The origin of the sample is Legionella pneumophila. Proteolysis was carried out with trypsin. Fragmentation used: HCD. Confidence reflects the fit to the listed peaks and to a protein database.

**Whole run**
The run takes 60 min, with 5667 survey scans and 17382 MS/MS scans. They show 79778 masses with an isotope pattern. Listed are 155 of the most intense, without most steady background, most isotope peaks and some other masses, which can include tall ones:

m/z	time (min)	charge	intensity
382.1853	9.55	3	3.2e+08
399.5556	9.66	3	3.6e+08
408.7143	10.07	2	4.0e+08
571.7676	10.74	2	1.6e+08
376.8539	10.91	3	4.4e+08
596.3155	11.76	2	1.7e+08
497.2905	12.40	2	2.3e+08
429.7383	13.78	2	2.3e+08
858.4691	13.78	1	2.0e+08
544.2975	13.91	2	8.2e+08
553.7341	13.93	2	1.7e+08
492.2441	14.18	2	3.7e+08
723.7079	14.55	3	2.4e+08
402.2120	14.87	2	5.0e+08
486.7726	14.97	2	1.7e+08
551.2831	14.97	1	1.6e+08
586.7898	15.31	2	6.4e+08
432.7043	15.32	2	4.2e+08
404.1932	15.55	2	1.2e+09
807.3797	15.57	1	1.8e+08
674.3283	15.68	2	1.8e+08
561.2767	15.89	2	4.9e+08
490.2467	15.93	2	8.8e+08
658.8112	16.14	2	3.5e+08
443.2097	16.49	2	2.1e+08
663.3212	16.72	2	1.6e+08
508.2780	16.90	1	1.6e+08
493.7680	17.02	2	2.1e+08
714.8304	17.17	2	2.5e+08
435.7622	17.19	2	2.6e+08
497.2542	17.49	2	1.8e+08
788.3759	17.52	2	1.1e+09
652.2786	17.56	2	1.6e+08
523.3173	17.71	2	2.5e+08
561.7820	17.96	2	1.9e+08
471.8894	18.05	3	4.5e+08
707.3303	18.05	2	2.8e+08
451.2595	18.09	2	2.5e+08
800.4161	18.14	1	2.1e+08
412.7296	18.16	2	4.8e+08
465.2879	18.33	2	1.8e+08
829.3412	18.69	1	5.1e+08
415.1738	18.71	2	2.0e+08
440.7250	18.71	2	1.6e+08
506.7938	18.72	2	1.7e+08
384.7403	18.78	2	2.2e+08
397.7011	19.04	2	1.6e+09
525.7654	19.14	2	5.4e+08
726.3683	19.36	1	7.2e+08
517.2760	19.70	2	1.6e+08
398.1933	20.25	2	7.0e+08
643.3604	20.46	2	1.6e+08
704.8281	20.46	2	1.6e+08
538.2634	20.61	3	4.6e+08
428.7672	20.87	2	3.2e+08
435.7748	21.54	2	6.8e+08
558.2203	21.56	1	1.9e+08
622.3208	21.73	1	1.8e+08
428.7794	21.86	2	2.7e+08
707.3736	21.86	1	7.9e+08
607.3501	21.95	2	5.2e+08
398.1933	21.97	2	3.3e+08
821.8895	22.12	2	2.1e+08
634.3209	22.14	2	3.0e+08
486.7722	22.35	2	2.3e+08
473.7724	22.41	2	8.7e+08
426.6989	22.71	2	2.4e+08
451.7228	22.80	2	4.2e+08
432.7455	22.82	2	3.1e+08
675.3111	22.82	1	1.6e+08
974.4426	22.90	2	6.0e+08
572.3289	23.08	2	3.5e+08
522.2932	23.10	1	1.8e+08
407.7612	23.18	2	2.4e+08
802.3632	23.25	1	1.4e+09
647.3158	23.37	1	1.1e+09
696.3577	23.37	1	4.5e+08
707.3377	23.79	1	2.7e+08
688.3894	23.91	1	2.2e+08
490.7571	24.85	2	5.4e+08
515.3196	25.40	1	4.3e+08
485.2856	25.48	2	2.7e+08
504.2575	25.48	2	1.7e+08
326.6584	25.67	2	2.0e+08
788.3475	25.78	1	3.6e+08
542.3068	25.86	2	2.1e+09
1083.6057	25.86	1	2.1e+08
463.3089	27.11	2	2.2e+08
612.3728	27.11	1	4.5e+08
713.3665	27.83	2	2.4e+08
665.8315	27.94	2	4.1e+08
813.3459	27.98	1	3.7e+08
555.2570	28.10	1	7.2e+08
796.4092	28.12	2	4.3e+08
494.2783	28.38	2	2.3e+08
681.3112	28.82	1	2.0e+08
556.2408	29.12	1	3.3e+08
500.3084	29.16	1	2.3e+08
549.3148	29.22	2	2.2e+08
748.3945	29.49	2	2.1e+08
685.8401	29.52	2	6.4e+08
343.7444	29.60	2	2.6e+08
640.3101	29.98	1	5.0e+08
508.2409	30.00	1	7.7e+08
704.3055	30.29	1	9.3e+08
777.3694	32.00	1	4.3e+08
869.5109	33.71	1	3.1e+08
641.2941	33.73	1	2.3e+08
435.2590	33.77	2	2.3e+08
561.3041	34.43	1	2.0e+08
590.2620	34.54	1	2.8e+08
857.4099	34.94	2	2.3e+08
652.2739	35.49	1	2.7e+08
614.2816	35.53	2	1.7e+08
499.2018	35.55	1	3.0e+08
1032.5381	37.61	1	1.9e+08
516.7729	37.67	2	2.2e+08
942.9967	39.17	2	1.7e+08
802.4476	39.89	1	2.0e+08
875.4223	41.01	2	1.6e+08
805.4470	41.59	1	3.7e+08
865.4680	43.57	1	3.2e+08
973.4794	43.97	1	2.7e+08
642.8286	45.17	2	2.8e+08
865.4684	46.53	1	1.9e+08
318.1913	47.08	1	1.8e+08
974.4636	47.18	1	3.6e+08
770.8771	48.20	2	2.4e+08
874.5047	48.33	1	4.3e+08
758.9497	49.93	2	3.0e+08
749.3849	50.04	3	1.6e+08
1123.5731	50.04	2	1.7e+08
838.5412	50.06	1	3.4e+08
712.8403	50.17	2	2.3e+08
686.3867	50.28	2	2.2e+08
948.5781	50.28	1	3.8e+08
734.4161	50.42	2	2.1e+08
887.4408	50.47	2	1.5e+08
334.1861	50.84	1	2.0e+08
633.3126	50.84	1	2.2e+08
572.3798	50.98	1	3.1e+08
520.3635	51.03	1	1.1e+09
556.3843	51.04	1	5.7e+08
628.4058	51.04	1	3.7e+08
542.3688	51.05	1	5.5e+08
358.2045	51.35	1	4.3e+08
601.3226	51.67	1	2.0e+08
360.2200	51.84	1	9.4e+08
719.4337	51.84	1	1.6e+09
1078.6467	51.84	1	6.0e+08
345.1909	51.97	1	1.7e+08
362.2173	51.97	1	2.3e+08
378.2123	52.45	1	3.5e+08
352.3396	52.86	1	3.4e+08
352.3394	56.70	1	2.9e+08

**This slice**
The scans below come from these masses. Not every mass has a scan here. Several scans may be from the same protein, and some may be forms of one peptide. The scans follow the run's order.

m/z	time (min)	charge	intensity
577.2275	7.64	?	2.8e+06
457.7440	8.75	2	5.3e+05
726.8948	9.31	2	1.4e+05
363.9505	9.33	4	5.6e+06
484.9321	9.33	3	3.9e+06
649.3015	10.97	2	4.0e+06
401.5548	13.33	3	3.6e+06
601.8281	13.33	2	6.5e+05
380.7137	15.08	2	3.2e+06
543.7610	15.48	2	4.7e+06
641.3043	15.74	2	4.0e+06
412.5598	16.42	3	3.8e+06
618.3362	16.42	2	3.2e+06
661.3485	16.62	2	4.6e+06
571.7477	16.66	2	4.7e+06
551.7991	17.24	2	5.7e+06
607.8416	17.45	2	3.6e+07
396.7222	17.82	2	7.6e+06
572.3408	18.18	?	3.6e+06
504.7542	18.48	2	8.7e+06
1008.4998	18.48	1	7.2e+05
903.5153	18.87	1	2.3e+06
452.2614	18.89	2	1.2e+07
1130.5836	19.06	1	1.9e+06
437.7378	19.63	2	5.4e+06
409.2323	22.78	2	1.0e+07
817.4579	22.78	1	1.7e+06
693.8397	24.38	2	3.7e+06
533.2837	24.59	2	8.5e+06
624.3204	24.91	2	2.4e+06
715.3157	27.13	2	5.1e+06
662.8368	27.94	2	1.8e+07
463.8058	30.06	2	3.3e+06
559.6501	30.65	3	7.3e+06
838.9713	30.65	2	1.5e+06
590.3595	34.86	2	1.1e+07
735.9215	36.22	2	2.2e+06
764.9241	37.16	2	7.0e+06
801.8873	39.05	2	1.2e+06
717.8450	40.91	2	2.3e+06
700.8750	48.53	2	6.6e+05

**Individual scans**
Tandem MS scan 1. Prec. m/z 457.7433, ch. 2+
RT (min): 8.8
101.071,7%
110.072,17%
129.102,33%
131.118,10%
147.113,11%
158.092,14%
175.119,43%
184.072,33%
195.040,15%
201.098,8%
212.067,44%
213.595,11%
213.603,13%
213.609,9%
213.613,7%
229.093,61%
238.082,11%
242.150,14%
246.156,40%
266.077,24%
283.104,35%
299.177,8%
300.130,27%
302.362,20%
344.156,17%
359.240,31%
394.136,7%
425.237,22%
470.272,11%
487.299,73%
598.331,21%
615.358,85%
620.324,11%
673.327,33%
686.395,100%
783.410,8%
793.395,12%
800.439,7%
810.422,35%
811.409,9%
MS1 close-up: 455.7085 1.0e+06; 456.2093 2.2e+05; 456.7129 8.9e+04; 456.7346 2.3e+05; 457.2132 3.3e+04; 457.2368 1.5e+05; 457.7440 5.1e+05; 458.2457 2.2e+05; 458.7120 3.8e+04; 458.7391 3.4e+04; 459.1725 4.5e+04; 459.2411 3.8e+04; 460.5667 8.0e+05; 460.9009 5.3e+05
Best candidate: NNAQQLAR
Certainty: near certain
Fragment matches: 175.119 [y1], 246.156 [y2], 359.240 [y3], 487.299 [y4], 615.358 [y5], 686.395 [y6], 800.439 [y7], 229.093 [b2], 300.130 [b3], 158.092 [y1-NH3], 470.272 [y4-NH3], 598.331 [y5-NH3], 783.410 [y7-NH3], 212.067 [b2-NH3], 283.104 [b3-NH3], 201.098 [a2], 242.150 [internal QL], 101.071 [Imm-Q]

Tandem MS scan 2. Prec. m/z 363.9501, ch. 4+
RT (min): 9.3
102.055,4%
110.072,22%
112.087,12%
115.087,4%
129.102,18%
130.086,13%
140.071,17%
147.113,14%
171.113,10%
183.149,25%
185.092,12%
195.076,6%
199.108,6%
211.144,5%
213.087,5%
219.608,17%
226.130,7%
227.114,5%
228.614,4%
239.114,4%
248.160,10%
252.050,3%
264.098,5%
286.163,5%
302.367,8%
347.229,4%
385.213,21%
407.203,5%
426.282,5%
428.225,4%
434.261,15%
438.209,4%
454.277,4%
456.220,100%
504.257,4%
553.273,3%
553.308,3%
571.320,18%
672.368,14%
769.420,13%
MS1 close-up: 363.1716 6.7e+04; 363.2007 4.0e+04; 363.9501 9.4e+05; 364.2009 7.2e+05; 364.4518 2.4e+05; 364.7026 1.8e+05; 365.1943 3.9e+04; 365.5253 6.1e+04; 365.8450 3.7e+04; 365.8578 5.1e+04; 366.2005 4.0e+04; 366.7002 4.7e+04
Best candidate: ETSRPLPTHSVTK
Certainty: near certain
Fragment matches: 147.113 [y1], 248.160 [y2], 347.229 [y3], 434.261 [y4], 571.320 [y5], 286.163 [y5++], 672.368 [y6], 769.420 [y7], 385.213 [y7++], 129.102 [y1-H2O], 130.086 [y1-NH3], 553.308 [y5-H2O], 213.087 [b2-H2O], 456.220 [b4-H2O], 228.614 [b4-H2O++], 553.273 [b5-H2O], 102.055 [a1], 171.113 [internal PT-CO], 183.149 [internal PL-CO], 199.108 [internal PT], 211.144 [internal PL], 239.114 [internal TH], 454.277 [internal SRPL], 110.072 [Imm-H], 112.087 [Imm-R-NH3]

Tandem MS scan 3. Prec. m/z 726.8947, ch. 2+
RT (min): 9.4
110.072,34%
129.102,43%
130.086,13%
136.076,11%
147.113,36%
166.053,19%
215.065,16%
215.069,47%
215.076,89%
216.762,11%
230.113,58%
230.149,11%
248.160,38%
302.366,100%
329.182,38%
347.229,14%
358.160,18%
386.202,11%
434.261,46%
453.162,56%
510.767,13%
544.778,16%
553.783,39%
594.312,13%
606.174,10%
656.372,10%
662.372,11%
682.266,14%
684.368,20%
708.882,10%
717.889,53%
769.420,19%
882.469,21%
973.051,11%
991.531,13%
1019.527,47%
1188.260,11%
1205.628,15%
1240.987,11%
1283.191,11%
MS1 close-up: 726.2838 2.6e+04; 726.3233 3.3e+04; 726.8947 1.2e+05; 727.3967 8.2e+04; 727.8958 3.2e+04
Same neutral mass as scan 2, at another charge and at about the same time. Shared peaks include scan 2's y1, y2, y3, y4 and y7.
Best candidate: ETSRPLPTHSVTK
Certainty: near certain
Fragment matches: 147.113 [y1], 248.160 [y2], 347.229 [y3], 434.261 [y4], 769.420 [y7], 662.372 [y12++], 684.368 [b6], 882.469 [b8], 1019.527 [b9], 553.783 [b10++], 1205.628 [b11], 129.102 [y1-H2O], 130.086 [y1-NH3], 230.149 [y2-H2O], 544.778 [b10-H2O++], 594.312 [b11-H2O++], 656.372 [a6], 991.531 [a9], 717.889 [precursor-H2O++], 110.072 [Imm-H]

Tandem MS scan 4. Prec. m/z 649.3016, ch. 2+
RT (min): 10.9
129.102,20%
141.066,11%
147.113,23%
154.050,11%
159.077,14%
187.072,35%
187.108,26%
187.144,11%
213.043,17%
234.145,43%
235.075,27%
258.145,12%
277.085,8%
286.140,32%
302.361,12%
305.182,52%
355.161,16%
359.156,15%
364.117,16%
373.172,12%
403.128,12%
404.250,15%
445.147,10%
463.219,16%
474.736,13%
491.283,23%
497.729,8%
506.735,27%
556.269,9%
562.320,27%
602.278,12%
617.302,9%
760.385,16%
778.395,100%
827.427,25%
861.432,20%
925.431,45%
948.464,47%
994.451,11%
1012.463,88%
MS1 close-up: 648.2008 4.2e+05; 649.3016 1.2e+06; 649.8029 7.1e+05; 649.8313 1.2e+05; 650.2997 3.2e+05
Best candidate: ADVSM[Oxidation]ESASVASK
Certainty: near certain
Fragment matches: 147.113 [y1], 234.145 [y2], 305.182 [y3], 404.250 [y4], 491.283 [y5], 562.320 [y6], 778.395 [y8], 925.431 [y9], 463.219 [y9++], 1012.463 [y10], 506.735 [y10++], 556.269 [y11++], 187.072 [b2], 286.140 [b3], 373.172 [b4], 129.102 [y1-H2O], 760.385 [y8-H2O], 861.432 [y9-CH4SO], 948.464 [y10-CH4SO], 994.451 [y10-H2O], 474.736 [y10-CH4SO++], 497.729 [y10-H2O++], 355.161 [b4-H2O], 159.077 [a2], 258.145 [a3], 617.302 [precursor-CH4SO++], 187.108 [internal VS], 235.075 [internal SM[Oxidation]], 277.085 [internal M[Oxidation]E], 364.117 [internal SM[Oxidation]E]

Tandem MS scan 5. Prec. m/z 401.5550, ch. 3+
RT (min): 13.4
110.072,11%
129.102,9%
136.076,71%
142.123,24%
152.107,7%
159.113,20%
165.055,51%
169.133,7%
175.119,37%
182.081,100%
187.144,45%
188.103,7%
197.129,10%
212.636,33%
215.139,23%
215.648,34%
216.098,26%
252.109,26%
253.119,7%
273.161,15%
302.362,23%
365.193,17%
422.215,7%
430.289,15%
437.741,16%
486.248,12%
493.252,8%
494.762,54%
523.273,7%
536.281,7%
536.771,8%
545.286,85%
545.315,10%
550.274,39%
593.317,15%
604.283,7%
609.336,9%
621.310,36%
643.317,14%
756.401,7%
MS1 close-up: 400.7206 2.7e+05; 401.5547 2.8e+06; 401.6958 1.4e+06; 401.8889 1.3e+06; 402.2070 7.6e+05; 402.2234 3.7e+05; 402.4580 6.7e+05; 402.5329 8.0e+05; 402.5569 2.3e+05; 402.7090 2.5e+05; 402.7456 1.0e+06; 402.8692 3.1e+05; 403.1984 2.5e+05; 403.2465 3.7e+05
Best candidate: ITNTIDDVRR
Certainty: near certain
Fragment matches: 175.119 [y1], 430.289 [y3], 215.648 [y3++], 545.315 [y4], 273.161 [y4++], 437.741 [y7++], 494.762 [y8++], 545.286 [y9++], 215.139 [b2], 643.317 [y5-NH3], 756.401 [y6-NH3], 486.248 [y8-NH3++], 536.281 [y9-H2O++], 536.771 [y9-NH3++], 197.129 [b2-H2O], 187.144 [a2], 188.103 [internal TN-CO], 216.098 [internal TN]

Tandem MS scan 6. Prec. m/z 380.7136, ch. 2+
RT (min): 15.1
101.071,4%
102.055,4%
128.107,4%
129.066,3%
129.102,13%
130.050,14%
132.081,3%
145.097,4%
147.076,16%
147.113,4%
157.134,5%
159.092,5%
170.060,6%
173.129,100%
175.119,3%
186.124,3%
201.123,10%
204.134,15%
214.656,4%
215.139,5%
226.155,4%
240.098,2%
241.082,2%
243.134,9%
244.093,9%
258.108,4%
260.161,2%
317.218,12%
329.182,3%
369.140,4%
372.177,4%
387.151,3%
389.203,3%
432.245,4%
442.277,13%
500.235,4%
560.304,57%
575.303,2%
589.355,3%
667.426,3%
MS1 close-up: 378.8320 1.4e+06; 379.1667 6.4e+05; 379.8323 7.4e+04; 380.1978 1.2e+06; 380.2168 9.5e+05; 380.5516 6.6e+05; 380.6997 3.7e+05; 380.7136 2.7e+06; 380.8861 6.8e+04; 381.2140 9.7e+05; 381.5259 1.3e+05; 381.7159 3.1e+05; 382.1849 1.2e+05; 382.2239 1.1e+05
Best candidate: SIGADLGK
Certainty: near certain
Fragment matches: 147.113 [y1], 204.134 [y2], 317.218 [y3], 432.245 [y4], 560.304 [y6], 201.123 [b2], 329.182 [b4], 129.102 [y1-H2O], 186.124 [y2-H2O], 173.129 [a2], 101.071 [internal GA-CO], 129.066 [internal GA], 244.093 [internal GAD]

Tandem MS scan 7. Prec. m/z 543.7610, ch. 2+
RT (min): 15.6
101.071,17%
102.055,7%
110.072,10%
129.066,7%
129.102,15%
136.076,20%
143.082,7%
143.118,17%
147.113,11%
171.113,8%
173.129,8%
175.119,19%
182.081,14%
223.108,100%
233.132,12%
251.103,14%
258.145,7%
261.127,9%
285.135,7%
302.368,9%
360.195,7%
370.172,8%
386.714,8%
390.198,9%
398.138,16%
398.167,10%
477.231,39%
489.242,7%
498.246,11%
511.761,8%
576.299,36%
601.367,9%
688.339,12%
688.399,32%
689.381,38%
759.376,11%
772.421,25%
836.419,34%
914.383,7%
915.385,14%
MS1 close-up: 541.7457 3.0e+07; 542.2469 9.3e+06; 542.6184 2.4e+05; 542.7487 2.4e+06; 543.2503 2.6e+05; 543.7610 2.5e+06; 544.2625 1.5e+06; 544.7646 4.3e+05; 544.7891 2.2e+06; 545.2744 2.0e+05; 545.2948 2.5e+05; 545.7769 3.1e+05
Best candidate: SYM[Oxidation]LVSNEK
Certainty: near certain
Fragment matches: 147.113 [y1], 390.198 [y3], 477.231 [y4], 576.299 [y5], 689.381 [y6], 836.419 [y7], 251.103 [b2], 398.138 [b3], 129.102 [y1-H2O], 258.145 [y2-H2O], 772.421 [y7-CH4SO], 223.108 [a2], 511.761 [precursor-CH4SO++], 233.132 [internal M[Oxidation]L-CO], 261.127 [internal M[Oxidation]L], 360.195 [internal M[Oxidation]LV], 102.055 [Imm-E], 136.076 [Imm-Y]

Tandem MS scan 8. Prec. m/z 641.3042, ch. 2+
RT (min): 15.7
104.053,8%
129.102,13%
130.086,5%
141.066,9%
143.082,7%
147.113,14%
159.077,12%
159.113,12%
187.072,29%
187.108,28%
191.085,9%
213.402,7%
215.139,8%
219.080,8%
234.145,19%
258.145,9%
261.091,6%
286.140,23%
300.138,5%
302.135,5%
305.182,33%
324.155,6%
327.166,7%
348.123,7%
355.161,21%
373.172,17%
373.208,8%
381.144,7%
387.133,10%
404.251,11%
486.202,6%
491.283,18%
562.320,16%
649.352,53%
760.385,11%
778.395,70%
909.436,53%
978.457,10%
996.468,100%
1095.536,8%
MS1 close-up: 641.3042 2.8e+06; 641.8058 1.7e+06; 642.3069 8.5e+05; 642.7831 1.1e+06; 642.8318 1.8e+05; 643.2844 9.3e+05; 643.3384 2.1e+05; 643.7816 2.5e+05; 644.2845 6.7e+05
Relative to scan 4, the neutral mass is about 15.99 Da lighter. The peaks in common include that scan's b4, y1, y2, y3, y4, y5, y6 and y8. Shifted by that mass: that scan's y9 to 909.436, y10 to 996.468.
Best candidate: ADVSMESASVASK
Certainty: near certain
Fragment matches: 147.113 [y1], 234.145 [y2], 305.182 [y3], 404.251 [y4], 491.283 [y5], 562.320 [y6], 649.352 [y7], 778.395 [y8], 909.436 [y9], 996.468 [y10], 1095.536 [y11], 187.072 [b2], 286.140 [b3], 373.172 [b4], 129.102 [y1-H2O], 130.086 [y1-NH3], 760.385 [y8-H2O], 978.457 [y10-H2O], 355.161 [b4-H2O], 486.202 [b5-H2O], 159.077 [a2], 258.145 [a3], 159.113 [internal VS-CO], 187.108 [internal VS], 191.085 [internal SM-CO], 219.080 [internal SM], 261.091 [internal ME], 302.135 [internal DVS], 348.123 [internal SME], 104.053 [Imm-M]

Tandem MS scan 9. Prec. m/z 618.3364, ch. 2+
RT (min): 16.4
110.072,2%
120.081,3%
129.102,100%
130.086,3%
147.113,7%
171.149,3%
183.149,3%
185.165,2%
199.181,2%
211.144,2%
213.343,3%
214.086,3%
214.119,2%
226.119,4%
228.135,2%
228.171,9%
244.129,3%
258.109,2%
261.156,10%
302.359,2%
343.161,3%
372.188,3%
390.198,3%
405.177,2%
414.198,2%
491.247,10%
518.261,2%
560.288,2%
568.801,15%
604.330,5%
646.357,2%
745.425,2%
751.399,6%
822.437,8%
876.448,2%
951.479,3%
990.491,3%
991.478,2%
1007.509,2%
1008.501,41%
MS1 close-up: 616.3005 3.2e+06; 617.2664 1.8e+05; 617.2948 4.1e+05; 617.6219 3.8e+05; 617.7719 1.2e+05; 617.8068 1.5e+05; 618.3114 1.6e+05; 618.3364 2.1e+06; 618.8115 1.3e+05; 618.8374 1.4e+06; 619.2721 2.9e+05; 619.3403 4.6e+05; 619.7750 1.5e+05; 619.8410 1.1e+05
Best candidate: VKGEAFLTENK
Certainty: near certain
Fragment matches: 147.113 [y1], 261.156 [y2], 390.198 [y3], 491.247 [y4], 604.330 [y5], 751.399 [y6], 822.437 [y7], 951.479 [y8], 1008.501 [y9], 568.801 [y10++], 228.171 [b2], 745.425 [b7], 129.102 [y1-H2O], 130.086 [y1-NH3], 244.129 [y2-NH3], 372.188 [y3-H2O], 990.491 [y9-H2O], 991.478 [y9-NH3], 560.288 [y10-NH3++], 211.144 [b2-NH3], 258.109 [internal GEA], 405.177 [internal GEAF], 120.081 [Imm-F]

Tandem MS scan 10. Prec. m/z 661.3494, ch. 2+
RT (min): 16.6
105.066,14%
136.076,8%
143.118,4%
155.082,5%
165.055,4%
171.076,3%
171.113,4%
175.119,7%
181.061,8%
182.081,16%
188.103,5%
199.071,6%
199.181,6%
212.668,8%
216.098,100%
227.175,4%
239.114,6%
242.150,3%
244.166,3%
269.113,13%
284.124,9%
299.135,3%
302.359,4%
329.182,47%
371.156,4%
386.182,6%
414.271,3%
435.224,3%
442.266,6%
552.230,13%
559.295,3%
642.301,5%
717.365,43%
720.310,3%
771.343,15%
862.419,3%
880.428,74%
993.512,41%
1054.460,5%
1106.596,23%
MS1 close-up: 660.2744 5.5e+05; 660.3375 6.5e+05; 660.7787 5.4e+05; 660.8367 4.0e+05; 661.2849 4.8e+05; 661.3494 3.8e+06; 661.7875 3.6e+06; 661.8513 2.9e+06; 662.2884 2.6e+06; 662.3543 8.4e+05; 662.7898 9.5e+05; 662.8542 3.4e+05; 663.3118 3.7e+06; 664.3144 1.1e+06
Best candidate: SQIIYGTQNAAR
Certainty: near certain
Fragment matches: 175.119 [y1], 559.295 [y5], 717.365 [y7], 880.428 [y8], 993.512 [y9], 1106.596 [y10], 216.098 [b2], 329.182 [b3], 442.266 [b4], 862.419 [y8-H2O], 199.071 [b2-NH3], 188.103 [a2], 414.271 [a4], 199.181 [internal II-CO], 227.175 [internal II], 242.150 [internal QI], 435.224 [internal IYGT], 136.076 [Imm-Y]

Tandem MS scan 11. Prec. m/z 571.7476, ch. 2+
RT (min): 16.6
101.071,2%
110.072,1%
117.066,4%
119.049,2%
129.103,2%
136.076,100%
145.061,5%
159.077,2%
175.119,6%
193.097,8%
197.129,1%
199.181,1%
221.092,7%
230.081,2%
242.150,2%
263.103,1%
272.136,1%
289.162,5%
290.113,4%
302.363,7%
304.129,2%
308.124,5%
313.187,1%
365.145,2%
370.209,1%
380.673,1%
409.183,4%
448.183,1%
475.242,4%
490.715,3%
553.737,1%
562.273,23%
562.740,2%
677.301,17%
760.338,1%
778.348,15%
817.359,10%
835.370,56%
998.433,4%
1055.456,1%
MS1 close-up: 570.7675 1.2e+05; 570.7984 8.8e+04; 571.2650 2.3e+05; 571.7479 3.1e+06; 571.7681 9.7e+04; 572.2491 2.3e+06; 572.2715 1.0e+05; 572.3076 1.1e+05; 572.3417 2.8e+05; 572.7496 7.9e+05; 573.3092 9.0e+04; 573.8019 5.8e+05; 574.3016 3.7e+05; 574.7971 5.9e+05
Best candidate: SGYGTDSWNR
Certainty: near certain
Fragment matches: 175.119 [y1], 289.162 [y2], 475.242 [y3], 562.273 [y4], 677.301 [y5], 778.348 [y6], 835.370 [y7], 998.433 [y8], 1055.456 [y9], 145.061 [b2], 308.124 [b3], 365.145 [b4], 272.136 [y2-NH3], 760.338 [y6-H2O], 380.673 [y6-H2O++], 817.359 [y7-H2O], 409.183 [y7-H2O++], 490.715 [y8-H2O++], 290.113 [b3-H2O], 448.183 [b5-H2O], 117.066 [a2], 562.740 [precursor-H2O++], 159.077 [internal GT], 193.097 [internal GY-CO], 221.092 [internal GY], 136.076 [Imm-Y]

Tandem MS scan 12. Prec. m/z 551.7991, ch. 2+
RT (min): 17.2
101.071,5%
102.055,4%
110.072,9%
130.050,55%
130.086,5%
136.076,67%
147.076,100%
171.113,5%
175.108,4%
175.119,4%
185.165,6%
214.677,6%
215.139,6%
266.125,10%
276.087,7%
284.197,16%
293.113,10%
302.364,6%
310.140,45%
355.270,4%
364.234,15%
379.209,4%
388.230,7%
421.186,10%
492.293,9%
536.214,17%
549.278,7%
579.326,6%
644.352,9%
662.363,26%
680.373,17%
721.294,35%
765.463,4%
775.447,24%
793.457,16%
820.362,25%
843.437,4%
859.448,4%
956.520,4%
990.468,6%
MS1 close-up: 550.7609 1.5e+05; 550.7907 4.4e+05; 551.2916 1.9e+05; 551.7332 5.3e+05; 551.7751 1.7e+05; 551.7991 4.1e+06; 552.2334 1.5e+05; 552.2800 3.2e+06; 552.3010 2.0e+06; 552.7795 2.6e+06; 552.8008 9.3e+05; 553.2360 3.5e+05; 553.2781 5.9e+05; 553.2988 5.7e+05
Best candidate: ILHQSTIYQ
Certainty: near certain
Fragment matches: 147.076 [y1], 310.140 [y2], 364.234 [b3], 492.293 [b4], 579.326 [b5], 680.373 [b6], 793.457 [b7], 956.520 [b8], 130.050 [y1-NH3], 293.113 [y2-NH3], 662.363 [b6-H2O], 775.447 [b7-H2O], 388.230 [b7-H2O++], 765.463 [a7], 215.139 [internal TI], 266.125 [internal HQ], 379.209 [internal LHQ], 101.071 [Imm-Q], 110.072 [Imm-H], 136.076 [Imm-Y]

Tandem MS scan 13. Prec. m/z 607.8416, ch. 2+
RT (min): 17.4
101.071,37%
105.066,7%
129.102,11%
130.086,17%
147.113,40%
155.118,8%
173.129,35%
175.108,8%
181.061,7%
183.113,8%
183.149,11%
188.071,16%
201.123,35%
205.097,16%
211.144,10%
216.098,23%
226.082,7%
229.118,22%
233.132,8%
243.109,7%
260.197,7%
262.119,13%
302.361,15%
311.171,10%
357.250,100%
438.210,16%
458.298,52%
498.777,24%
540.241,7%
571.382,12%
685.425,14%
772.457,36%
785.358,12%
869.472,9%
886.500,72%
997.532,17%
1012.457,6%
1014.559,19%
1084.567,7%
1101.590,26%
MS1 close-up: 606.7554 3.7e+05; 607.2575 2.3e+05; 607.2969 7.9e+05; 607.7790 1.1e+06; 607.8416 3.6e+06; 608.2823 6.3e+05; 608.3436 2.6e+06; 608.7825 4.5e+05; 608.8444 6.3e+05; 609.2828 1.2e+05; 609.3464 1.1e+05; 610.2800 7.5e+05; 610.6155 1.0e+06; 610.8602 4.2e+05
Best candidate: LSQNSNITPIK
Certainty: near certain
Fragment matches: 147.113 [y1], 260.197 [y2], 357.250 [y3], 458.298 [y4], 571.382 [y5], 685.425 [y6], 772.457 [y7], 886.500 [y8], 1014.559 [y9], 1101.590 [y10], 201.123 [b2], 129.102 [y1-H2O], 130.086 [y1-NH3], 869.472 [y8-NH3], 997.532 [y9-NH3], 498.777 [y9-H2O++], 1084.567 [y10-NH3], 183.113 [b2-H2O], 311.171 [b3-H2O], 173.129 [a2], 183.149 [internal PI-CO], 211.144 [internal PI], 216.098 [internal SQ], 243.109 [internal QN], 101.071 [Imm-Q]

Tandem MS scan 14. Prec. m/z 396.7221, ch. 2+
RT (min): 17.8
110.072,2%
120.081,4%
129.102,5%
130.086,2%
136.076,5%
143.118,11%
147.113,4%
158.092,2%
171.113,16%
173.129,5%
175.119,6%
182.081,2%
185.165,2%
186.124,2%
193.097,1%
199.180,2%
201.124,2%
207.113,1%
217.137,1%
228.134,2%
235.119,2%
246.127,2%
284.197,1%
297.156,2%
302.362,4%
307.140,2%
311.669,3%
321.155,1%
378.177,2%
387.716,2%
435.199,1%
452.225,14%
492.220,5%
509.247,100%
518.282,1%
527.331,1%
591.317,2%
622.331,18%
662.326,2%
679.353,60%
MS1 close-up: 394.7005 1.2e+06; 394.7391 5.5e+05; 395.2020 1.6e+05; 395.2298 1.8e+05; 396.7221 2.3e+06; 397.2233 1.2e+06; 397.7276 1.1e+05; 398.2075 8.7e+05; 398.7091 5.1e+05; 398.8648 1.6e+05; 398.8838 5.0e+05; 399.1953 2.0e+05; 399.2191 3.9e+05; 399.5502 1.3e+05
Best candidate: LGIGGGYR
Certainty: near certain
Fragment matches: 175.119 [y1], 452.225 [y4], 509.247 [y5], 622.331 [y6], 311.669 [y6++], 679.353 [y7], 171.113 [b2], 284.197 [b3], 158.092 [y1-NH3], 321.155 [y2-NH3], 378.177 [y3-NH3], 435.199 [y4-NH3], 492.220 [y5-NH3], 662.326 [y7-NH3], 143.118 [a2], 387.716 [precursor-H2O++], 228.134 [internal GIG], 136.076 [Imm-Y]

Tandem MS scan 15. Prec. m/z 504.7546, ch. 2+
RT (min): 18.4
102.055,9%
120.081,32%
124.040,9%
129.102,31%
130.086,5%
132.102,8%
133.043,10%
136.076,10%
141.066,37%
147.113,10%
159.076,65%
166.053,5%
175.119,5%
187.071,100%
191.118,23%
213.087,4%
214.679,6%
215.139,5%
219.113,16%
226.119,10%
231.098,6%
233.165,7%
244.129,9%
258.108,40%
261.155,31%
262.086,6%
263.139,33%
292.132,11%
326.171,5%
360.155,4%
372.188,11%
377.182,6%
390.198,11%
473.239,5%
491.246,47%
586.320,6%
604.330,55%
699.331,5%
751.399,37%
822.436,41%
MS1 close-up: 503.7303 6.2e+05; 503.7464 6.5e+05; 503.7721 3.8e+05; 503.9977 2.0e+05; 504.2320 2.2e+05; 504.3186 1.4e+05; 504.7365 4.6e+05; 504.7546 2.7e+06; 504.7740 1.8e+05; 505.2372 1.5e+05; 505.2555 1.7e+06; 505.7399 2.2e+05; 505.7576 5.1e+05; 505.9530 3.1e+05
Against scan 9, this peptide measures about 227.16 Da lighter. Shared peaks include scan 9's y1, y2, y3, y4, y5, y6 and y7.
Best candidate: GEAFLTENK
Certainty: near certain
Fragment matches: 147.113 [y1], 261.155 [y2], 390.198 [y3], 491.246 [y4], 604.330 [y5], 751.399 [y6], 822.436 [y7], 187.071 [b2], 258.108 [b3], 129.102 [y1-H2O], 130.086 [y1-NH3], 244.129 [y2-NH3], 372.188 [y3-H2O], 473.239 [y4-H2O], 586.320 [y5-H2O], 159.076 [a2], 191.118 [internal AF-CO], 213.087 [internal TE-H2O], 215.139 [internal LT], 219.113 [internal AF], 231.098 [internal TE], 102.055 [Imm-E], 120.081 [Imm-F]

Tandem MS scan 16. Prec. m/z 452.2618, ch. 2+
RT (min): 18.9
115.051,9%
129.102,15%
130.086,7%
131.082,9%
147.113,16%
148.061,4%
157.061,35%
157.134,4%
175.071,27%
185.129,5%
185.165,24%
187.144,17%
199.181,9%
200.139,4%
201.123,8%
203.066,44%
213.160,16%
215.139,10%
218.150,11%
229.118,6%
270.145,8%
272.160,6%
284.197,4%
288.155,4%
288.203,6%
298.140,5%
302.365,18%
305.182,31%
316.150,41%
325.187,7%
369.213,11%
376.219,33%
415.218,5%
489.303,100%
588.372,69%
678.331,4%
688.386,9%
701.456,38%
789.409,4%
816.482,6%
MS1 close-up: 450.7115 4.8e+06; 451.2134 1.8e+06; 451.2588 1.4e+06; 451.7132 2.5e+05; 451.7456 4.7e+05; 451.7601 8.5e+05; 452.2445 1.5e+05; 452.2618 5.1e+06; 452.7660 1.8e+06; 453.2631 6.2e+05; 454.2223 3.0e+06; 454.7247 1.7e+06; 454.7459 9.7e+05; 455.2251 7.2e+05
Best candidate: SDLVLASAK
Certainty: near certain
Fragment matches: 147.113 [y1], 218.150 [y2], 305.182 [y3], 376.219 [y4], 489.303 [y5], 588.372 [y6], 701.456 [y7], 816.482 [y8], 203.066 [b2], 316.150 [b3], 415.218 [b4], 129.102 [y1-H2O], 130.086 [y1-NH3], 200.139 [y2-H2O], 201.123 [y2-NH3], 298.140 [b3-H2O], 175.071 [a2], 288.155 [a3], 157.134 [internal LA-CO], 185.129 [internal LA], 185.165 [internal LV-CO], 213.160 [internal LV], 229.118 [internal DL], 272.160 [internal LAS], 284.197 [internal VLA]

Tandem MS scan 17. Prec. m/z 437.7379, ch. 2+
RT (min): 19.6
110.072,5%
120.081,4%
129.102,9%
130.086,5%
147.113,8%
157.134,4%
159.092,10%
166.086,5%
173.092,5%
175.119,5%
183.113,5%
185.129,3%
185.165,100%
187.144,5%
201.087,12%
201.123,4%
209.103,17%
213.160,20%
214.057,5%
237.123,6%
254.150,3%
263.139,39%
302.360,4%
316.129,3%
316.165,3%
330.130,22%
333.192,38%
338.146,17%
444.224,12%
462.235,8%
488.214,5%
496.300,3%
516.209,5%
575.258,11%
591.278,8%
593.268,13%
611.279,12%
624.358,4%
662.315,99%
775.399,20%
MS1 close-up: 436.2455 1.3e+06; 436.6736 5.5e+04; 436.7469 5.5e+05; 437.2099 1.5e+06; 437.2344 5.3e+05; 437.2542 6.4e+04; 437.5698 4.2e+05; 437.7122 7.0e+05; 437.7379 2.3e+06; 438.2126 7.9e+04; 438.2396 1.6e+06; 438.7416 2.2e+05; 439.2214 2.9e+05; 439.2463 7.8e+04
Best candidate: VIAEEWK
Certainty: near certain
Fragment matches: 147.113 [y1], 333.192 [y2], 462.235 [y3], 591.278 [y4], 662.315 [y5], 775.399 [y6], 213.160 [b2], 129.102 [y1-H2O], 130.086 [y1-NH3], 316.165 [y2-NH3], 444.224 [y3-H2O], 185.165 [a2], 157.134 [internal IA-CO], 173.092 [internal AE-CO], 185.129 [internal IA], 201.087 [internal AE], 316.129 [internal EW], 330.130 [internal AEE], 516.209 [internal AEEW], 159.092 [Imm-W]

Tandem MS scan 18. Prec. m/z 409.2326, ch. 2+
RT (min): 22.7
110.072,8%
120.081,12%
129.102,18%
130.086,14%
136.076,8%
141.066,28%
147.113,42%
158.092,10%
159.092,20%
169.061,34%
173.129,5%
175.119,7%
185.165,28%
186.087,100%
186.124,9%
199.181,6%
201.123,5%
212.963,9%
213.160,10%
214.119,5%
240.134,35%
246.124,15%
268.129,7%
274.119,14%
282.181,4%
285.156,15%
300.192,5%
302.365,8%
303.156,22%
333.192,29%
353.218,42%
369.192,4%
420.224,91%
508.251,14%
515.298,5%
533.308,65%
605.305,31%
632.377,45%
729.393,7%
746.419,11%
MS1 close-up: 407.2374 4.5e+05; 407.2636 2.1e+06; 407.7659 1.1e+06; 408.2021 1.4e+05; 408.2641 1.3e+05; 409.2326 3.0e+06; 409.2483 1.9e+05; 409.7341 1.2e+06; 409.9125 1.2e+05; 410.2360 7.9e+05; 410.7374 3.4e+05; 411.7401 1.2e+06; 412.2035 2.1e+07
Best candidate: ANVISWK
Certainty: near certain
Fragment matches: 147.113 [y1], 333.192 [y2], 420.224 [y3], 533.308 [y4], 632.377 [y5], 746.419 [y6], 186.087 [b2], 285.156 [b3], 129.102 [y1-H2O], 130.086 [y1-NH3], 515.298 [y4-H2O], 729.393 [y6-NH3], 169.061 [b2-NH3], 268.129 [b3-NH3], 158.092 [a2], 173.129 [internal IS-CO], 185.165 [internal VI-CO], 186.124 [internal NV-CO], 201.123 [internal IS], 213.160 [internal VI], 214.119 [internal NV], 246.124 [internal SW-CO], 274.119 [internal SW], 282.181 [internal VIS-H2O], 300.192 [internal VIS], 159.092 [Imm-W]

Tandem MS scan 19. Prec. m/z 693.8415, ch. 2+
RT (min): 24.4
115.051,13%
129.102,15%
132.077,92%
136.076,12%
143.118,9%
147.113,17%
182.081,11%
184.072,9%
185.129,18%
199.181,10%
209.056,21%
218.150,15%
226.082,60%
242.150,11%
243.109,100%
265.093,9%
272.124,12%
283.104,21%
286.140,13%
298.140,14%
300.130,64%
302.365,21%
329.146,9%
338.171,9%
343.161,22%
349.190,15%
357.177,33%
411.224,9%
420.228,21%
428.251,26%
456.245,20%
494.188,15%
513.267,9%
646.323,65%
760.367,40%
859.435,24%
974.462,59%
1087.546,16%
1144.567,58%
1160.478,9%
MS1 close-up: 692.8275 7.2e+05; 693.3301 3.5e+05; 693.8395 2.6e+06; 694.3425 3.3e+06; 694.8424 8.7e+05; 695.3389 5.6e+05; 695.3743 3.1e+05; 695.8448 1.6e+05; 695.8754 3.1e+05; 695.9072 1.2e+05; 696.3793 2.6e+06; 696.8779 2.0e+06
Best candidate: NQGIDVNPEAMAK
Certainty: near certain
Fragment matches: 147.113 [y1], 218.150 [y2], 349.190 [y3], 420.228 [y4], 646.323 [y6], 760.367 [y7], 859.435 [y8], 974.462 [y9], 1087.546 [y10], 1144.567 [y11], 243.109 [b2], 300.130 [b3], 129.102 [y1-H2O], 226.082 [b2-NH3], 283.104 [b3-NH3], 286.140 [internal GID], 298.140 [internal PEA], 329.146 [internal DVN]

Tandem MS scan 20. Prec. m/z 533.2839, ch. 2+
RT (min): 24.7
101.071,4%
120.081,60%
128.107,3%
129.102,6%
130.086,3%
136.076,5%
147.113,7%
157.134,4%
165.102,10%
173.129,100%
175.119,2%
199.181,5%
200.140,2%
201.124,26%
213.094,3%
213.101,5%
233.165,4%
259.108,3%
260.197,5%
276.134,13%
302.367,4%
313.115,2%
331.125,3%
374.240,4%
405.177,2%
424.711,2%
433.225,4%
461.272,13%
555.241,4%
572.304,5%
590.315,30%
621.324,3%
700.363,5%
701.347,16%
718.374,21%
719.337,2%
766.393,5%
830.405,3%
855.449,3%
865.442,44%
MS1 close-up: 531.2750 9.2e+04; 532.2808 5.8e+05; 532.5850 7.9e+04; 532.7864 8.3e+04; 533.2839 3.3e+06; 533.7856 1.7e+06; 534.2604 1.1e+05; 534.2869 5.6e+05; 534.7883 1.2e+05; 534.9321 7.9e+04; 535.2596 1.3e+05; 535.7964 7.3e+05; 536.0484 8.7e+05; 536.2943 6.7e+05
Best candidate: SLFQESNLK
Certainty: near certain
Fragment matches: 147.113 [y1], 260.197 [y2], 374.240 [y3], 461.272 [y4], 590.315 [y5], 718.374 [y6], 865.442 [y7], 433.225 [y7++], 201.124 [b2], 129.102 [y1-H2O], 130.086 [y1-NH3], 572.304 [y5-H2O], 700.363 [y6-H2O], 701.347 [y6-NH3], 424.711 [y7-NH3++], 173.129 [a2], 276.134 [internal FQ], 313.115 [internal ESN-H2O], 331.125 [internal ESN], 405.177 [internal FQE], 101.071 [Imm-Q], 120.081 [Imm-F]

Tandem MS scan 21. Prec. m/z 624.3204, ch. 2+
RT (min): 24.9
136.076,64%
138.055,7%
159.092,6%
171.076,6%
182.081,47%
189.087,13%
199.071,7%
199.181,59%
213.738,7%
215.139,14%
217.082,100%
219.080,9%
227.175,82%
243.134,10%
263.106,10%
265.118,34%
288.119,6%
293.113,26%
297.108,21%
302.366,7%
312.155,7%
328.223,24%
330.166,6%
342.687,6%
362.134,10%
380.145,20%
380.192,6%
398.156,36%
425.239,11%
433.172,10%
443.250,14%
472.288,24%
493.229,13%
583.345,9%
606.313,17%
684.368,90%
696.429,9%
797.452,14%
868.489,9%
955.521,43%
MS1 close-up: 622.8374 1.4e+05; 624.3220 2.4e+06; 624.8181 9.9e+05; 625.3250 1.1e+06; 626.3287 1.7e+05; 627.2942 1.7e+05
Best candidate: YESALPDVTPR
Certainty: near certain
Fragment matches: 472.288 [y4], 684.368 [y6], 342.687 [y6++], 797.452 [y7], 868.489 [y8], 955.521 [y9], 293.113 [b2], 380.145 [b3], 362.134 [b3-H2O], 433.172 [b4-H2O], 265.118 [a2], 288.119 [internal ESA], 312.155 [internal PDV], 425.239 [internal LPDV], 136.076 [Imm-Y]

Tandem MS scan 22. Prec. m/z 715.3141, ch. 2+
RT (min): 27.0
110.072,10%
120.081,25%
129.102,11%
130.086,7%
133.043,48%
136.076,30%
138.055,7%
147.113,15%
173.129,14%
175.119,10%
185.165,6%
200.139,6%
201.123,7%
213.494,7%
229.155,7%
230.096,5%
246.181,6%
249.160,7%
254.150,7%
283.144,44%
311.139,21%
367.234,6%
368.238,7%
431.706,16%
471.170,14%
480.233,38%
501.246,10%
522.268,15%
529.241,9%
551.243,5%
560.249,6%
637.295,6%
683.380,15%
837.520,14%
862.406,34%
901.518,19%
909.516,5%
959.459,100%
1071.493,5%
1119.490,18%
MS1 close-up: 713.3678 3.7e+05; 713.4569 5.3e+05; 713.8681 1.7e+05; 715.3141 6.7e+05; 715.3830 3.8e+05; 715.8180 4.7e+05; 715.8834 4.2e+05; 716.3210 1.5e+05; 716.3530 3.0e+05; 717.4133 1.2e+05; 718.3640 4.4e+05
Best candidate: FYC[Carbamidomethyl]PPQDAFER
Certainty: near certain
Fragment matches: 175.119 [y1], 522.268 [y4], 637.295 [y5], 862.406 [y7], 431.706 [y7++], 959.459 [y8], 480.233 [y8++], 1119.490 [y9], 560.249 [y9++], 311.139 [b2], 471.170 [b3], 551.243 [y9-H2O++], 283.144 [a2], 120.081 [Imm-F], 133.043 [Imm-C(cam)], 136.076 [Imm-Y]

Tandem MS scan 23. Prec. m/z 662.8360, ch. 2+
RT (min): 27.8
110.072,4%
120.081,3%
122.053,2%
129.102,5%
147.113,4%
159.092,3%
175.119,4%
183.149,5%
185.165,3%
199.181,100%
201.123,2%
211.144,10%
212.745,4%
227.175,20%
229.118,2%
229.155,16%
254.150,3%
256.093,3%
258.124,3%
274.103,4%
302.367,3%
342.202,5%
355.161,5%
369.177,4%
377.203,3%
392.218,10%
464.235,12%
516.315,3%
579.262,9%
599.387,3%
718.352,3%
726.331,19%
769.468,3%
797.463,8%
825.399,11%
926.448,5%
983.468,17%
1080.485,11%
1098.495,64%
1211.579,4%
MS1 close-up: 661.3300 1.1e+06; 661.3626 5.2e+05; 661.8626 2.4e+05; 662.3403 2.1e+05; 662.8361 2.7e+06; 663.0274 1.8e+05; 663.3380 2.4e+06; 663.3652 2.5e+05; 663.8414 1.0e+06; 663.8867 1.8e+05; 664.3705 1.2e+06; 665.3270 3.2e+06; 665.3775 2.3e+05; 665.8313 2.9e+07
Best candidate: LIDGTVFDSTEK
Certainty: near certain
Fragment matches: 147.113 [y1], 377.203 [y3], 464.235 [y4], 579.262 [y5], 726.331 [y6], 825.399 [y7], 926.448 [y8], 983.468 [y9], 1098.495 [y10], 1211.579 [y11], 227.175 [b2], 342.202 [b3], 129.102 [y1-H2O], 1080.485 [y10-H2O], 199.181 [a2], 201.123 [internal TV], 229.118 [internal ID], 256.093 [internal DGT-H2O], 274.103 [internal DGT], 120.081 [Imm-F]

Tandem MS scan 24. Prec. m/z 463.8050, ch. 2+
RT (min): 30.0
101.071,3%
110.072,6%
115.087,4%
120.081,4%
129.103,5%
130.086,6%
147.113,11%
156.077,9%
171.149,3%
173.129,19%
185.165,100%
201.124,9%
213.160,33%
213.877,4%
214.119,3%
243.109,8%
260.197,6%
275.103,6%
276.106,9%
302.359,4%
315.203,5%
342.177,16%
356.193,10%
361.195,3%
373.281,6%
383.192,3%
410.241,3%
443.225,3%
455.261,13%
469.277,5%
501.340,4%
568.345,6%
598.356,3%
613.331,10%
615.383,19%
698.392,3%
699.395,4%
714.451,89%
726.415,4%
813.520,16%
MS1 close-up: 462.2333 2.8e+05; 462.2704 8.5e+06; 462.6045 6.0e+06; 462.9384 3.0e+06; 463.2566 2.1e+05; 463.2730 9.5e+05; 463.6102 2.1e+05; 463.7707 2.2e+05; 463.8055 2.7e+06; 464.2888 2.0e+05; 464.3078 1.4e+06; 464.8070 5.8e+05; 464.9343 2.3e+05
Best candidate: LVVNQLLK
Certainty: near certain
Fragment matches: 147.113 [y1], 260.197 [y2], 373.281 [y3], 501.340 [y4], 615.383 [y5], 714.451 [y6], 813.520 [y7], 213.160 [b2], 129.103 [y1-H2O], 130.086 [y1-NH3], 598.356 [y5-NH3], 185.165 [a2], 214.119 [internal VN], 243.109 [internal NQ], 342.177 [internal VNQ], 356.193 [internal NQL], 455.261 [internal VNQL], 469.277 [internal NQLL], 101.071 [Imm-Q]

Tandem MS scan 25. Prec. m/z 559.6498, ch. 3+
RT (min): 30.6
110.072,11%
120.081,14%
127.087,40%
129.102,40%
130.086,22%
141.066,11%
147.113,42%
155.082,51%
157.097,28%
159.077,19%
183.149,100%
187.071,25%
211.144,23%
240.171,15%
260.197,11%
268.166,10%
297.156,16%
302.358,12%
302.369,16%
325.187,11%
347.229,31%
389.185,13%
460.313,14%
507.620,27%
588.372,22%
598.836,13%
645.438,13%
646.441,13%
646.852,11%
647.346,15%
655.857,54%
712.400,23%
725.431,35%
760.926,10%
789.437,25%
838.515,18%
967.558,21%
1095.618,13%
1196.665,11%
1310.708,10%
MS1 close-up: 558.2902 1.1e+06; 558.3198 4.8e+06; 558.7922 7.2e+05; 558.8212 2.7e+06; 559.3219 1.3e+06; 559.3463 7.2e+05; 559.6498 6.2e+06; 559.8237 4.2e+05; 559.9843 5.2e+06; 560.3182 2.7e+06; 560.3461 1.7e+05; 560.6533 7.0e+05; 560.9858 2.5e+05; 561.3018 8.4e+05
Best candidate: VGPINTQELHQLSIK
Certainty: near certain
Fragment matches: 147.113 [y1], 260.197 [y2], 347.229 [y3], 460.313 [y4], 588.372 [y5], 725.431 [y6], 838.515 [y7], 967.558 [y8], 1095.618 [y9], 1196.665 [y10], 598.836 [y10++], 1310.708 [y11], 655.857 [y11++], 712.400 [y12++], 760.926 [y13++], 507.620 [y13+++], 789.437 [y14++], 157.097 [b2], 130.086 [y1-NH3], 646.852 [y11-H2O++], 647.346 [y11-NH3++], 129.102 [a2], 127.087 [internal GP-CO], 155.082 [internal GP], 183.149 [internal PI-CO], 211.144 [internal PI], 268.166 [internal GPI], 325.187 [internal PIN], 110.072 [Imm-H]

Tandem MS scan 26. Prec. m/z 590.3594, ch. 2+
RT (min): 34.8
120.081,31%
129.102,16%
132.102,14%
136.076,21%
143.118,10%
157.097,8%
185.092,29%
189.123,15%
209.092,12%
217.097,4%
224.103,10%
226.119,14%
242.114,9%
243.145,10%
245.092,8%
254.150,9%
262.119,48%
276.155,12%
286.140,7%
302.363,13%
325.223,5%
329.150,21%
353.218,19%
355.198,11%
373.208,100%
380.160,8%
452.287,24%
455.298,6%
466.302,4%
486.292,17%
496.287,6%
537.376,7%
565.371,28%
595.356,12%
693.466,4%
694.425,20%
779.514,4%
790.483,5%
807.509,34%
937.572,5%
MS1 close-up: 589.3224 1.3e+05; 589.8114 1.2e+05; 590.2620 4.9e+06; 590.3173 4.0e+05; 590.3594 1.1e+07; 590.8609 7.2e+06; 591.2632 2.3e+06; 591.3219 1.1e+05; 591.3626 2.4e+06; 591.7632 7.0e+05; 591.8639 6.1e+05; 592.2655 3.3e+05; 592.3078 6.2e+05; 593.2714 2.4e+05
Best candidate: NKPGVVVLPSGL
Certainty: near certain
Fragment matches: 132.102 [y1], 189.123 [y2], 276.155 [y3], 373.208 [y4], 486.292 [y5], 937.572 [y10], 243.145 [b2], 496.287 [b5], 595.356 [b6], 694.425 [b7], 807.509 [b8], 355.198 [y4-H2O], 226.119 [b2-NH3], 790.483 [b8-NH3], 779.514 [a8], 129.102 [internal GV-CO], 157.097 [internal GV], 185.092 [internal PS], 224.103 [internal PSG-H2O], 242.114 [internal PSG], 254.150 [internal PGV], 353.218 [internal PGVV], 452.287 [internal PGVVV], 565.371 [internal PGVVVL]

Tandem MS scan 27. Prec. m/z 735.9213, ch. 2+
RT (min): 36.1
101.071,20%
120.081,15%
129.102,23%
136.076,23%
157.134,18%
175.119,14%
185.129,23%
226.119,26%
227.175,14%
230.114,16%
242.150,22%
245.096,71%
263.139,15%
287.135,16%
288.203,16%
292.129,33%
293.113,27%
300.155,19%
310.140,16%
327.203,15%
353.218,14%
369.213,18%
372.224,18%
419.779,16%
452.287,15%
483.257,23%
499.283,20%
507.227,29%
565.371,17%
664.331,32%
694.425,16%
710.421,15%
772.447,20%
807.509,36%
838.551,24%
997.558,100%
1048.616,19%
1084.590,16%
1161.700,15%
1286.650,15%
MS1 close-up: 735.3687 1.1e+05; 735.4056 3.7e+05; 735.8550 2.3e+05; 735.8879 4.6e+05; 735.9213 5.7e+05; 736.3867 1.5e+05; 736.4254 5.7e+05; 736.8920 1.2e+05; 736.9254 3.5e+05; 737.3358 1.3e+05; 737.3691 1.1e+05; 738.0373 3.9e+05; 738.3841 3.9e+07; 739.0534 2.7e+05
Relative to scan 26, the neutral mass is about 291.12 Da heavier. The peaks in common include that scan's b7 and b8. Moved by the same mass: scan 26's y4 to 664.331 (y6 here).
Best candidate: NKPGVVVLPSGLQY
Certainty: very likely
Fragment matches: 310.140 [y2], 664.331 [y6], 694.425 [b7], 807.509 [b8], 1048.616 [b11], 1161.700 [b12], 292.129 [y2-H2O], 293.113 [y2-NH3], 226.119 [b2-NH3], 353.218 [internal PGVV], 452.287 [internal PGVVV], 483.257 [internal PSGLQ], 565.371 [internal PGVVVL], 101.071 [Imm-Q], 136.076 [Imm-Y]

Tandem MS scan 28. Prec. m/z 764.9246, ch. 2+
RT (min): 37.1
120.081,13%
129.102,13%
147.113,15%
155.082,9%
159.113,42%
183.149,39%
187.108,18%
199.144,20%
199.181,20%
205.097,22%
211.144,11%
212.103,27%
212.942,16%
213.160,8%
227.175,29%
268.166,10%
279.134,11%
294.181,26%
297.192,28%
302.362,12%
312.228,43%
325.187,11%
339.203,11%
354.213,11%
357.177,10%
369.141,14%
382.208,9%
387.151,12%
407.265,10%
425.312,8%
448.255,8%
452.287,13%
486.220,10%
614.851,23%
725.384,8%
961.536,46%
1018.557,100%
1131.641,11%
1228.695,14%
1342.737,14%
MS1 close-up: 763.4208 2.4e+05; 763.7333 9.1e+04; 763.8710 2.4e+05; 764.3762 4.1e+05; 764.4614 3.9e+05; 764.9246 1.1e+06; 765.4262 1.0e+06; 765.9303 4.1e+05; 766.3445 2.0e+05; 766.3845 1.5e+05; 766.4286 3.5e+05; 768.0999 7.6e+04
Best candidate: SVGGPIGPNETLIFK
Certainty: near certain
Fragment matches: 147.113 [y1], 294.181 [y2], 407.265 [y3], 961.536 [y8], 1018.557 [y9], 1131.641 [y10], 1228.695 [y11], 614.851 [y11++], 1342.737 [y13], 187.108 [b2], 129.102 [y1-H2O], 159.113 [a2], 155.082 [internal GP], 183.149 [internal PI-CO], 199.181 [internal LI-CO], 211.144 [internal PI], 212.103 [internal PN], 227.175 [internal LI], 268.166 [internal GPI], 325.187 [internal GGPI], 382.208 [internal IGPN], 120.081 [Imm-F]

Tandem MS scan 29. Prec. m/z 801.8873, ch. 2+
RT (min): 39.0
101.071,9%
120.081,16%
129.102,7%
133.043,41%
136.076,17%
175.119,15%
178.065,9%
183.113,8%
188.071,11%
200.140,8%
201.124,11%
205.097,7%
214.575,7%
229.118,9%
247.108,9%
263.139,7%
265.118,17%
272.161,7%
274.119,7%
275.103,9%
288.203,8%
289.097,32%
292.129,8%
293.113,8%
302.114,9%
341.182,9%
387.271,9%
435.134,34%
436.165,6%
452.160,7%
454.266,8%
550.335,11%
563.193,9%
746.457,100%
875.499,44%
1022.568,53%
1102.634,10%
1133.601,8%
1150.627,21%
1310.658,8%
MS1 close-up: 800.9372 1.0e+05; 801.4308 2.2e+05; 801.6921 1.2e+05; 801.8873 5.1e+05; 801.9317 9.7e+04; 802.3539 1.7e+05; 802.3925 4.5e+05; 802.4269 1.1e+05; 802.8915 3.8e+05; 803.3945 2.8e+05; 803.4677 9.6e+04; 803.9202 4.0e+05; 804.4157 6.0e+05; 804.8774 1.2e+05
Best candidate: EYC[Carbamidomethyl]QFEPVYVLR
Certainty: near certain
Fragment matches: 175.119 [y1], 288.203 [y2], 387.271 [y3], 550.335 [y4], 746.457 [y6], 875.499 [y7], 1022.568 [y8], 1150.627 [y9], 1310.658 [y10], 293.113 [b2], 1133.601 [y9-NH3], 275.103 [b2-H2O], 435.134 [b3-H2O], 563.193 [b4-H2O], 265.118 [a2], 263.139 [internal VY], 289.097 [internal C[Carbamidomethyl]Q], 436.165 [internal C[Carbamidomethyl]QF], 452.160 [internal YC[Carbamidomethyl]Q], 101.071 [Imm-Q], 120.081 [Imm-F], 133.043 [Imm-C(cam)], 136.076 [Imm-Y]

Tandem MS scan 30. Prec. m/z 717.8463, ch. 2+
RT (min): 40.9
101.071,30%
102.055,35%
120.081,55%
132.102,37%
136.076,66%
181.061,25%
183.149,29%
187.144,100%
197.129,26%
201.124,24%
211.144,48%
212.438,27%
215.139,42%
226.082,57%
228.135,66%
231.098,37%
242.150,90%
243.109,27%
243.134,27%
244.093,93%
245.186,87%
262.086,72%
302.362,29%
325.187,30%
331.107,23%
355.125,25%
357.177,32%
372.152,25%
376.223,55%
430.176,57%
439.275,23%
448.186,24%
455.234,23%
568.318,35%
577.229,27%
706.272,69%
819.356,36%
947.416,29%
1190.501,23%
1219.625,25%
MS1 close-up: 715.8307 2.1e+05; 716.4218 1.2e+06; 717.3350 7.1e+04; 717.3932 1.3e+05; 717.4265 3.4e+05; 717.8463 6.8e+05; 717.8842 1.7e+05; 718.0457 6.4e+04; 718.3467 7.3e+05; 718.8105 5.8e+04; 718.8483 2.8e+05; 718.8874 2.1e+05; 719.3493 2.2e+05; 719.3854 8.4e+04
Best candidate: NM[Oxidation]SVEELQNELL
Certainty: near certain
Fragment matches: 132.102 [y1], 245.186 [y2], 262.086 [b2], 448.186 [b4], 577.229 [b5], 706.272 [b6], 819.356 [b7], 947.416 [b8], 1190.501 [b10], 331.107 [b3-H2O], 430.176 [b4-H2O], 357.177 [internal NEL], 372.152 [internal QNE], 101.071 [Imm-Q], 102.055 [Imm-E]

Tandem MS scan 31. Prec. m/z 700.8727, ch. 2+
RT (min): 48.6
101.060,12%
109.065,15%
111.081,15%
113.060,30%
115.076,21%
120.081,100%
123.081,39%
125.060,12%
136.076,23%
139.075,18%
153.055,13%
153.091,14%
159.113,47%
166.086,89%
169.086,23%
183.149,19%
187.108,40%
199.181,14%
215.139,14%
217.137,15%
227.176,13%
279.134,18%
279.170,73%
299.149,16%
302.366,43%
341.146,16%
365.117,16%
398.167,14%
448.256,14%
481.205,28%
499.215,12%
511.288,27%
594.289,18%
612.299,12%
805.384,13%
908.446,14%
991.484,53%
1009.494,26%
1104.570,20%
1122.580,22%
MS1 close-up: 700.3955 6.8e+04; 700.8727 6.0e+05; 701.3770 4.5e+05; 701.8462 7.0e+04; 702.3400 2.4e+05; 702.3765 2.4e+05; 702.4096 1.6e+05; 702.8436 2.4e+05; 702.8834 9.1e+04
Best candidate: SVGGPIGPNETLIF
Certainty: very likely
Fragment matches: 166.086 [y1], 279.170 [y2], 187.108 [b2], 511.288 [b6], 908.446 [b10], 1009.494 [b11], 1122.580 [b12], 991.484 [b11-H2O], 1104.570 [b12-H2O], 159.113 [a2], 199.181 [internal LI-CO], 215.139 [internal TL], 227.176 [internal LI], 341.146 [internal PNE], 398.167 [internal GPNE], 120.081 [Imm-F]

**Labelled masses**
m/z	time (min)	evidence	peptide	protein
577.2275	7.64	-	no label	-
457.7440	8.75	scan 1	NNAQQLAR	Outer membrane beta-barrel protein (A0AAN5PDM5)
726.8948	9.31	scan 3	ETSRPLPTHSVTK	Outer membrane beta-barrel protein (A0AAN5PDM5)
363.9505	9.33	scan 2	ETSRPLPTHSVTK	Outer membrane beta-barrel protein (A0AAN5PDM5)
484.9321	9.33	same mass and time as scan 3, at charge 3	ETSRPLPTHSVTK	Outer membrane beta-barrel protein (A0AAN5PDM5)
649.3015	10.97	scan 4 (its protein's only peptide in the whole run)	ADVSM[Oxidation]ESASVASK	Patatin-like phospholipase family protein (A0AAN5TBG9) (rests on one peptide)
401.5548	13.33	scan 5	ITNTIDDVRR	Class I SAM-dependent methyltransferase (A0AAN5PI54)
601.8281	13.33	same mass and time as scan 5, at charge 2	ITNTIDDVRR	Class I SAM-dependent methyltransferase (A0AAN5PI54)
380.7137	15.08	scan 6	SIGADLGK	mip
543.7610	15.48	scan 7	SYM[Oxidation]LVSNEK	Class I SAM-dependent methyltransferase (A0AAN5PI54)
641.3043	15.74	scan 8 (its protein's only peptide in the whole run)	ADVSMESASVASK	Patatin-like phospholipase family protein (A0AAN5TBG9) (rests on one peptide)
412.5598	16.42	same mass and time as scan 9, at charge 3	VKGEAFLTENK	mip
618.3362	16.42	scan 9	VKGEAFLTENK	mip
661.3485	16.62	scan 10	SQIIYGTQNAAR	Outer membrane beta-barrel protein (A0AAN5PDM5)
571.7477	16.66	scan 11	SGYGTDSWNR	Outer membrane beta-barrel protein (A0AAN5PDM5)
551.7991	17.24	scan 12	ILHQSTIYQ	MFS transporter (A0AAP3HFQ5)
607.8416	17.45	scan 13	LSQNSNITPIK	Outer membrane beta-barrel protein (A0AAN5PDM5)
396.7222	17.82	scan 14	LGIGGGYR	Outer membrane beta-barrel protein (A0AAN5PDM5)
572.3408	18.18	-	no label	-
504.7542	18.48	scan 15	GEAFLTENK	mip
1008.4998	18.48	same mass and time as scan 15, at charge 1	GEAFLTENK	mip
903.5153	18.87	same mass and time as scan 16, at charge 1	SDLVLASAK	Outer membrane beta-barrel protein (A0AAN5PDM5)
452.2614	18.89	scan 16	SDLVLASAK	Outer membrane beta-barrel protein (A0AAN5PDM5)
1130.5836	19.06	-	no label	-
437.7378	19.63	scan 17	VIAEEWK	Class I SAM-dependent methyltransferase (A0AAN5PI54)
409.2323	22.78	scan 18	ANVISWK	Outer membrane beta-barrel protein (A0AAN5PDM5)
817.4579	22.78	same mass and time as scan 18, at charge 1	ANVISWK	Outer membrane beta-barrel protein (A0AAN5PDM5)
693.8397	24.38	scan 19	NQGIDVNPEAMAK	mip
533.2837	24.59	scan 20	SLFQESNLK	Class I SAM-dependent methyltransferase (A0AAN5PI54)
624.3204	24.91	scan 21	YESALPDVTPR	Outer membrane beta-barrel protein (A0AAN5PDM5)
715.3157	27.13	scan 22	FYC[Carbamidomethyl]PPQDAFER	Class I SAM-dependent methyltransferase (A0AAN5PI54)
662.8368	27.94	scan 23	LIDGTVFDSTEK	mip
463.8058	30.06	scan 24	LVVNQLLK	MFS transporter (A0AAP3HFQ5)
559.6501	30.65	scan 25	VGPINTQELHQLSIK	Outer membrane beta-barrel protein (A0AAN5PDM5)
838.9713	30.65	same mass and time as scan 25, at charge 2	VGPINTQELHQLSIK	Outer membrane beta-barrel protein (A0AAN5PDM5)
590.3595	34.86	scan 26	NKPGVVVLPSGL	mip
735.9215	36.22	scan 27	NKPGVVVLPSGLQY	mip
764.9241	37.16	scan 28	SVGGPIGPNETLIFK	mip
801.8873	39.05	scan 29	EYC[Carbamidomethyl]QFEPVYVLR	Class I SAM-dependent methyltransferase (A0AAN5PI54)
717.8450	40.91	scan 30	NM[Oxidation]SVEELQNELL	rpmC
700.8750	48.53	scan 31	SVGGPIGPNETLIF	mip

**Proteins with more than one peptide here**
- Scans 1, 2, 3, 10, 11, 13, 14, 16, 18, 21 and 25: 10 peptides of Outer membrane beta-barrel protein (JBJ86_02020, A0AAN5PDM5). These scans cover residues 40-51, 72-79, 102-127, 148-160, 213-220, 266-281, 302-312 and 357-366 of its 389 residues.
- Scans 5, 7, 17, 20, 22 and 29: 6 peptides of Class I SAM-dependent methyltransferase (JBJ86_11910, A0AAN5PI54). These scans cover residues 3-18, 59-67, 160-169, 232-242 and 260-271 of its 273 residues.
- Scans 6, 9, 15, 19, 23, 26, 27, 28 and 31: 9 peptides of Outer membrane protein MIP (mip, Q70YI1). These scans cover residues 37-44, 48-60, 106-130, 155-166 and 209-223 of its 233 residues.
- Scans 12 and 24: 2 peptides of MFS transporter (O6C86_13200, A0AAP3HFQ5). These scans cover residues 407-414 and 447-455 of its 455 residues.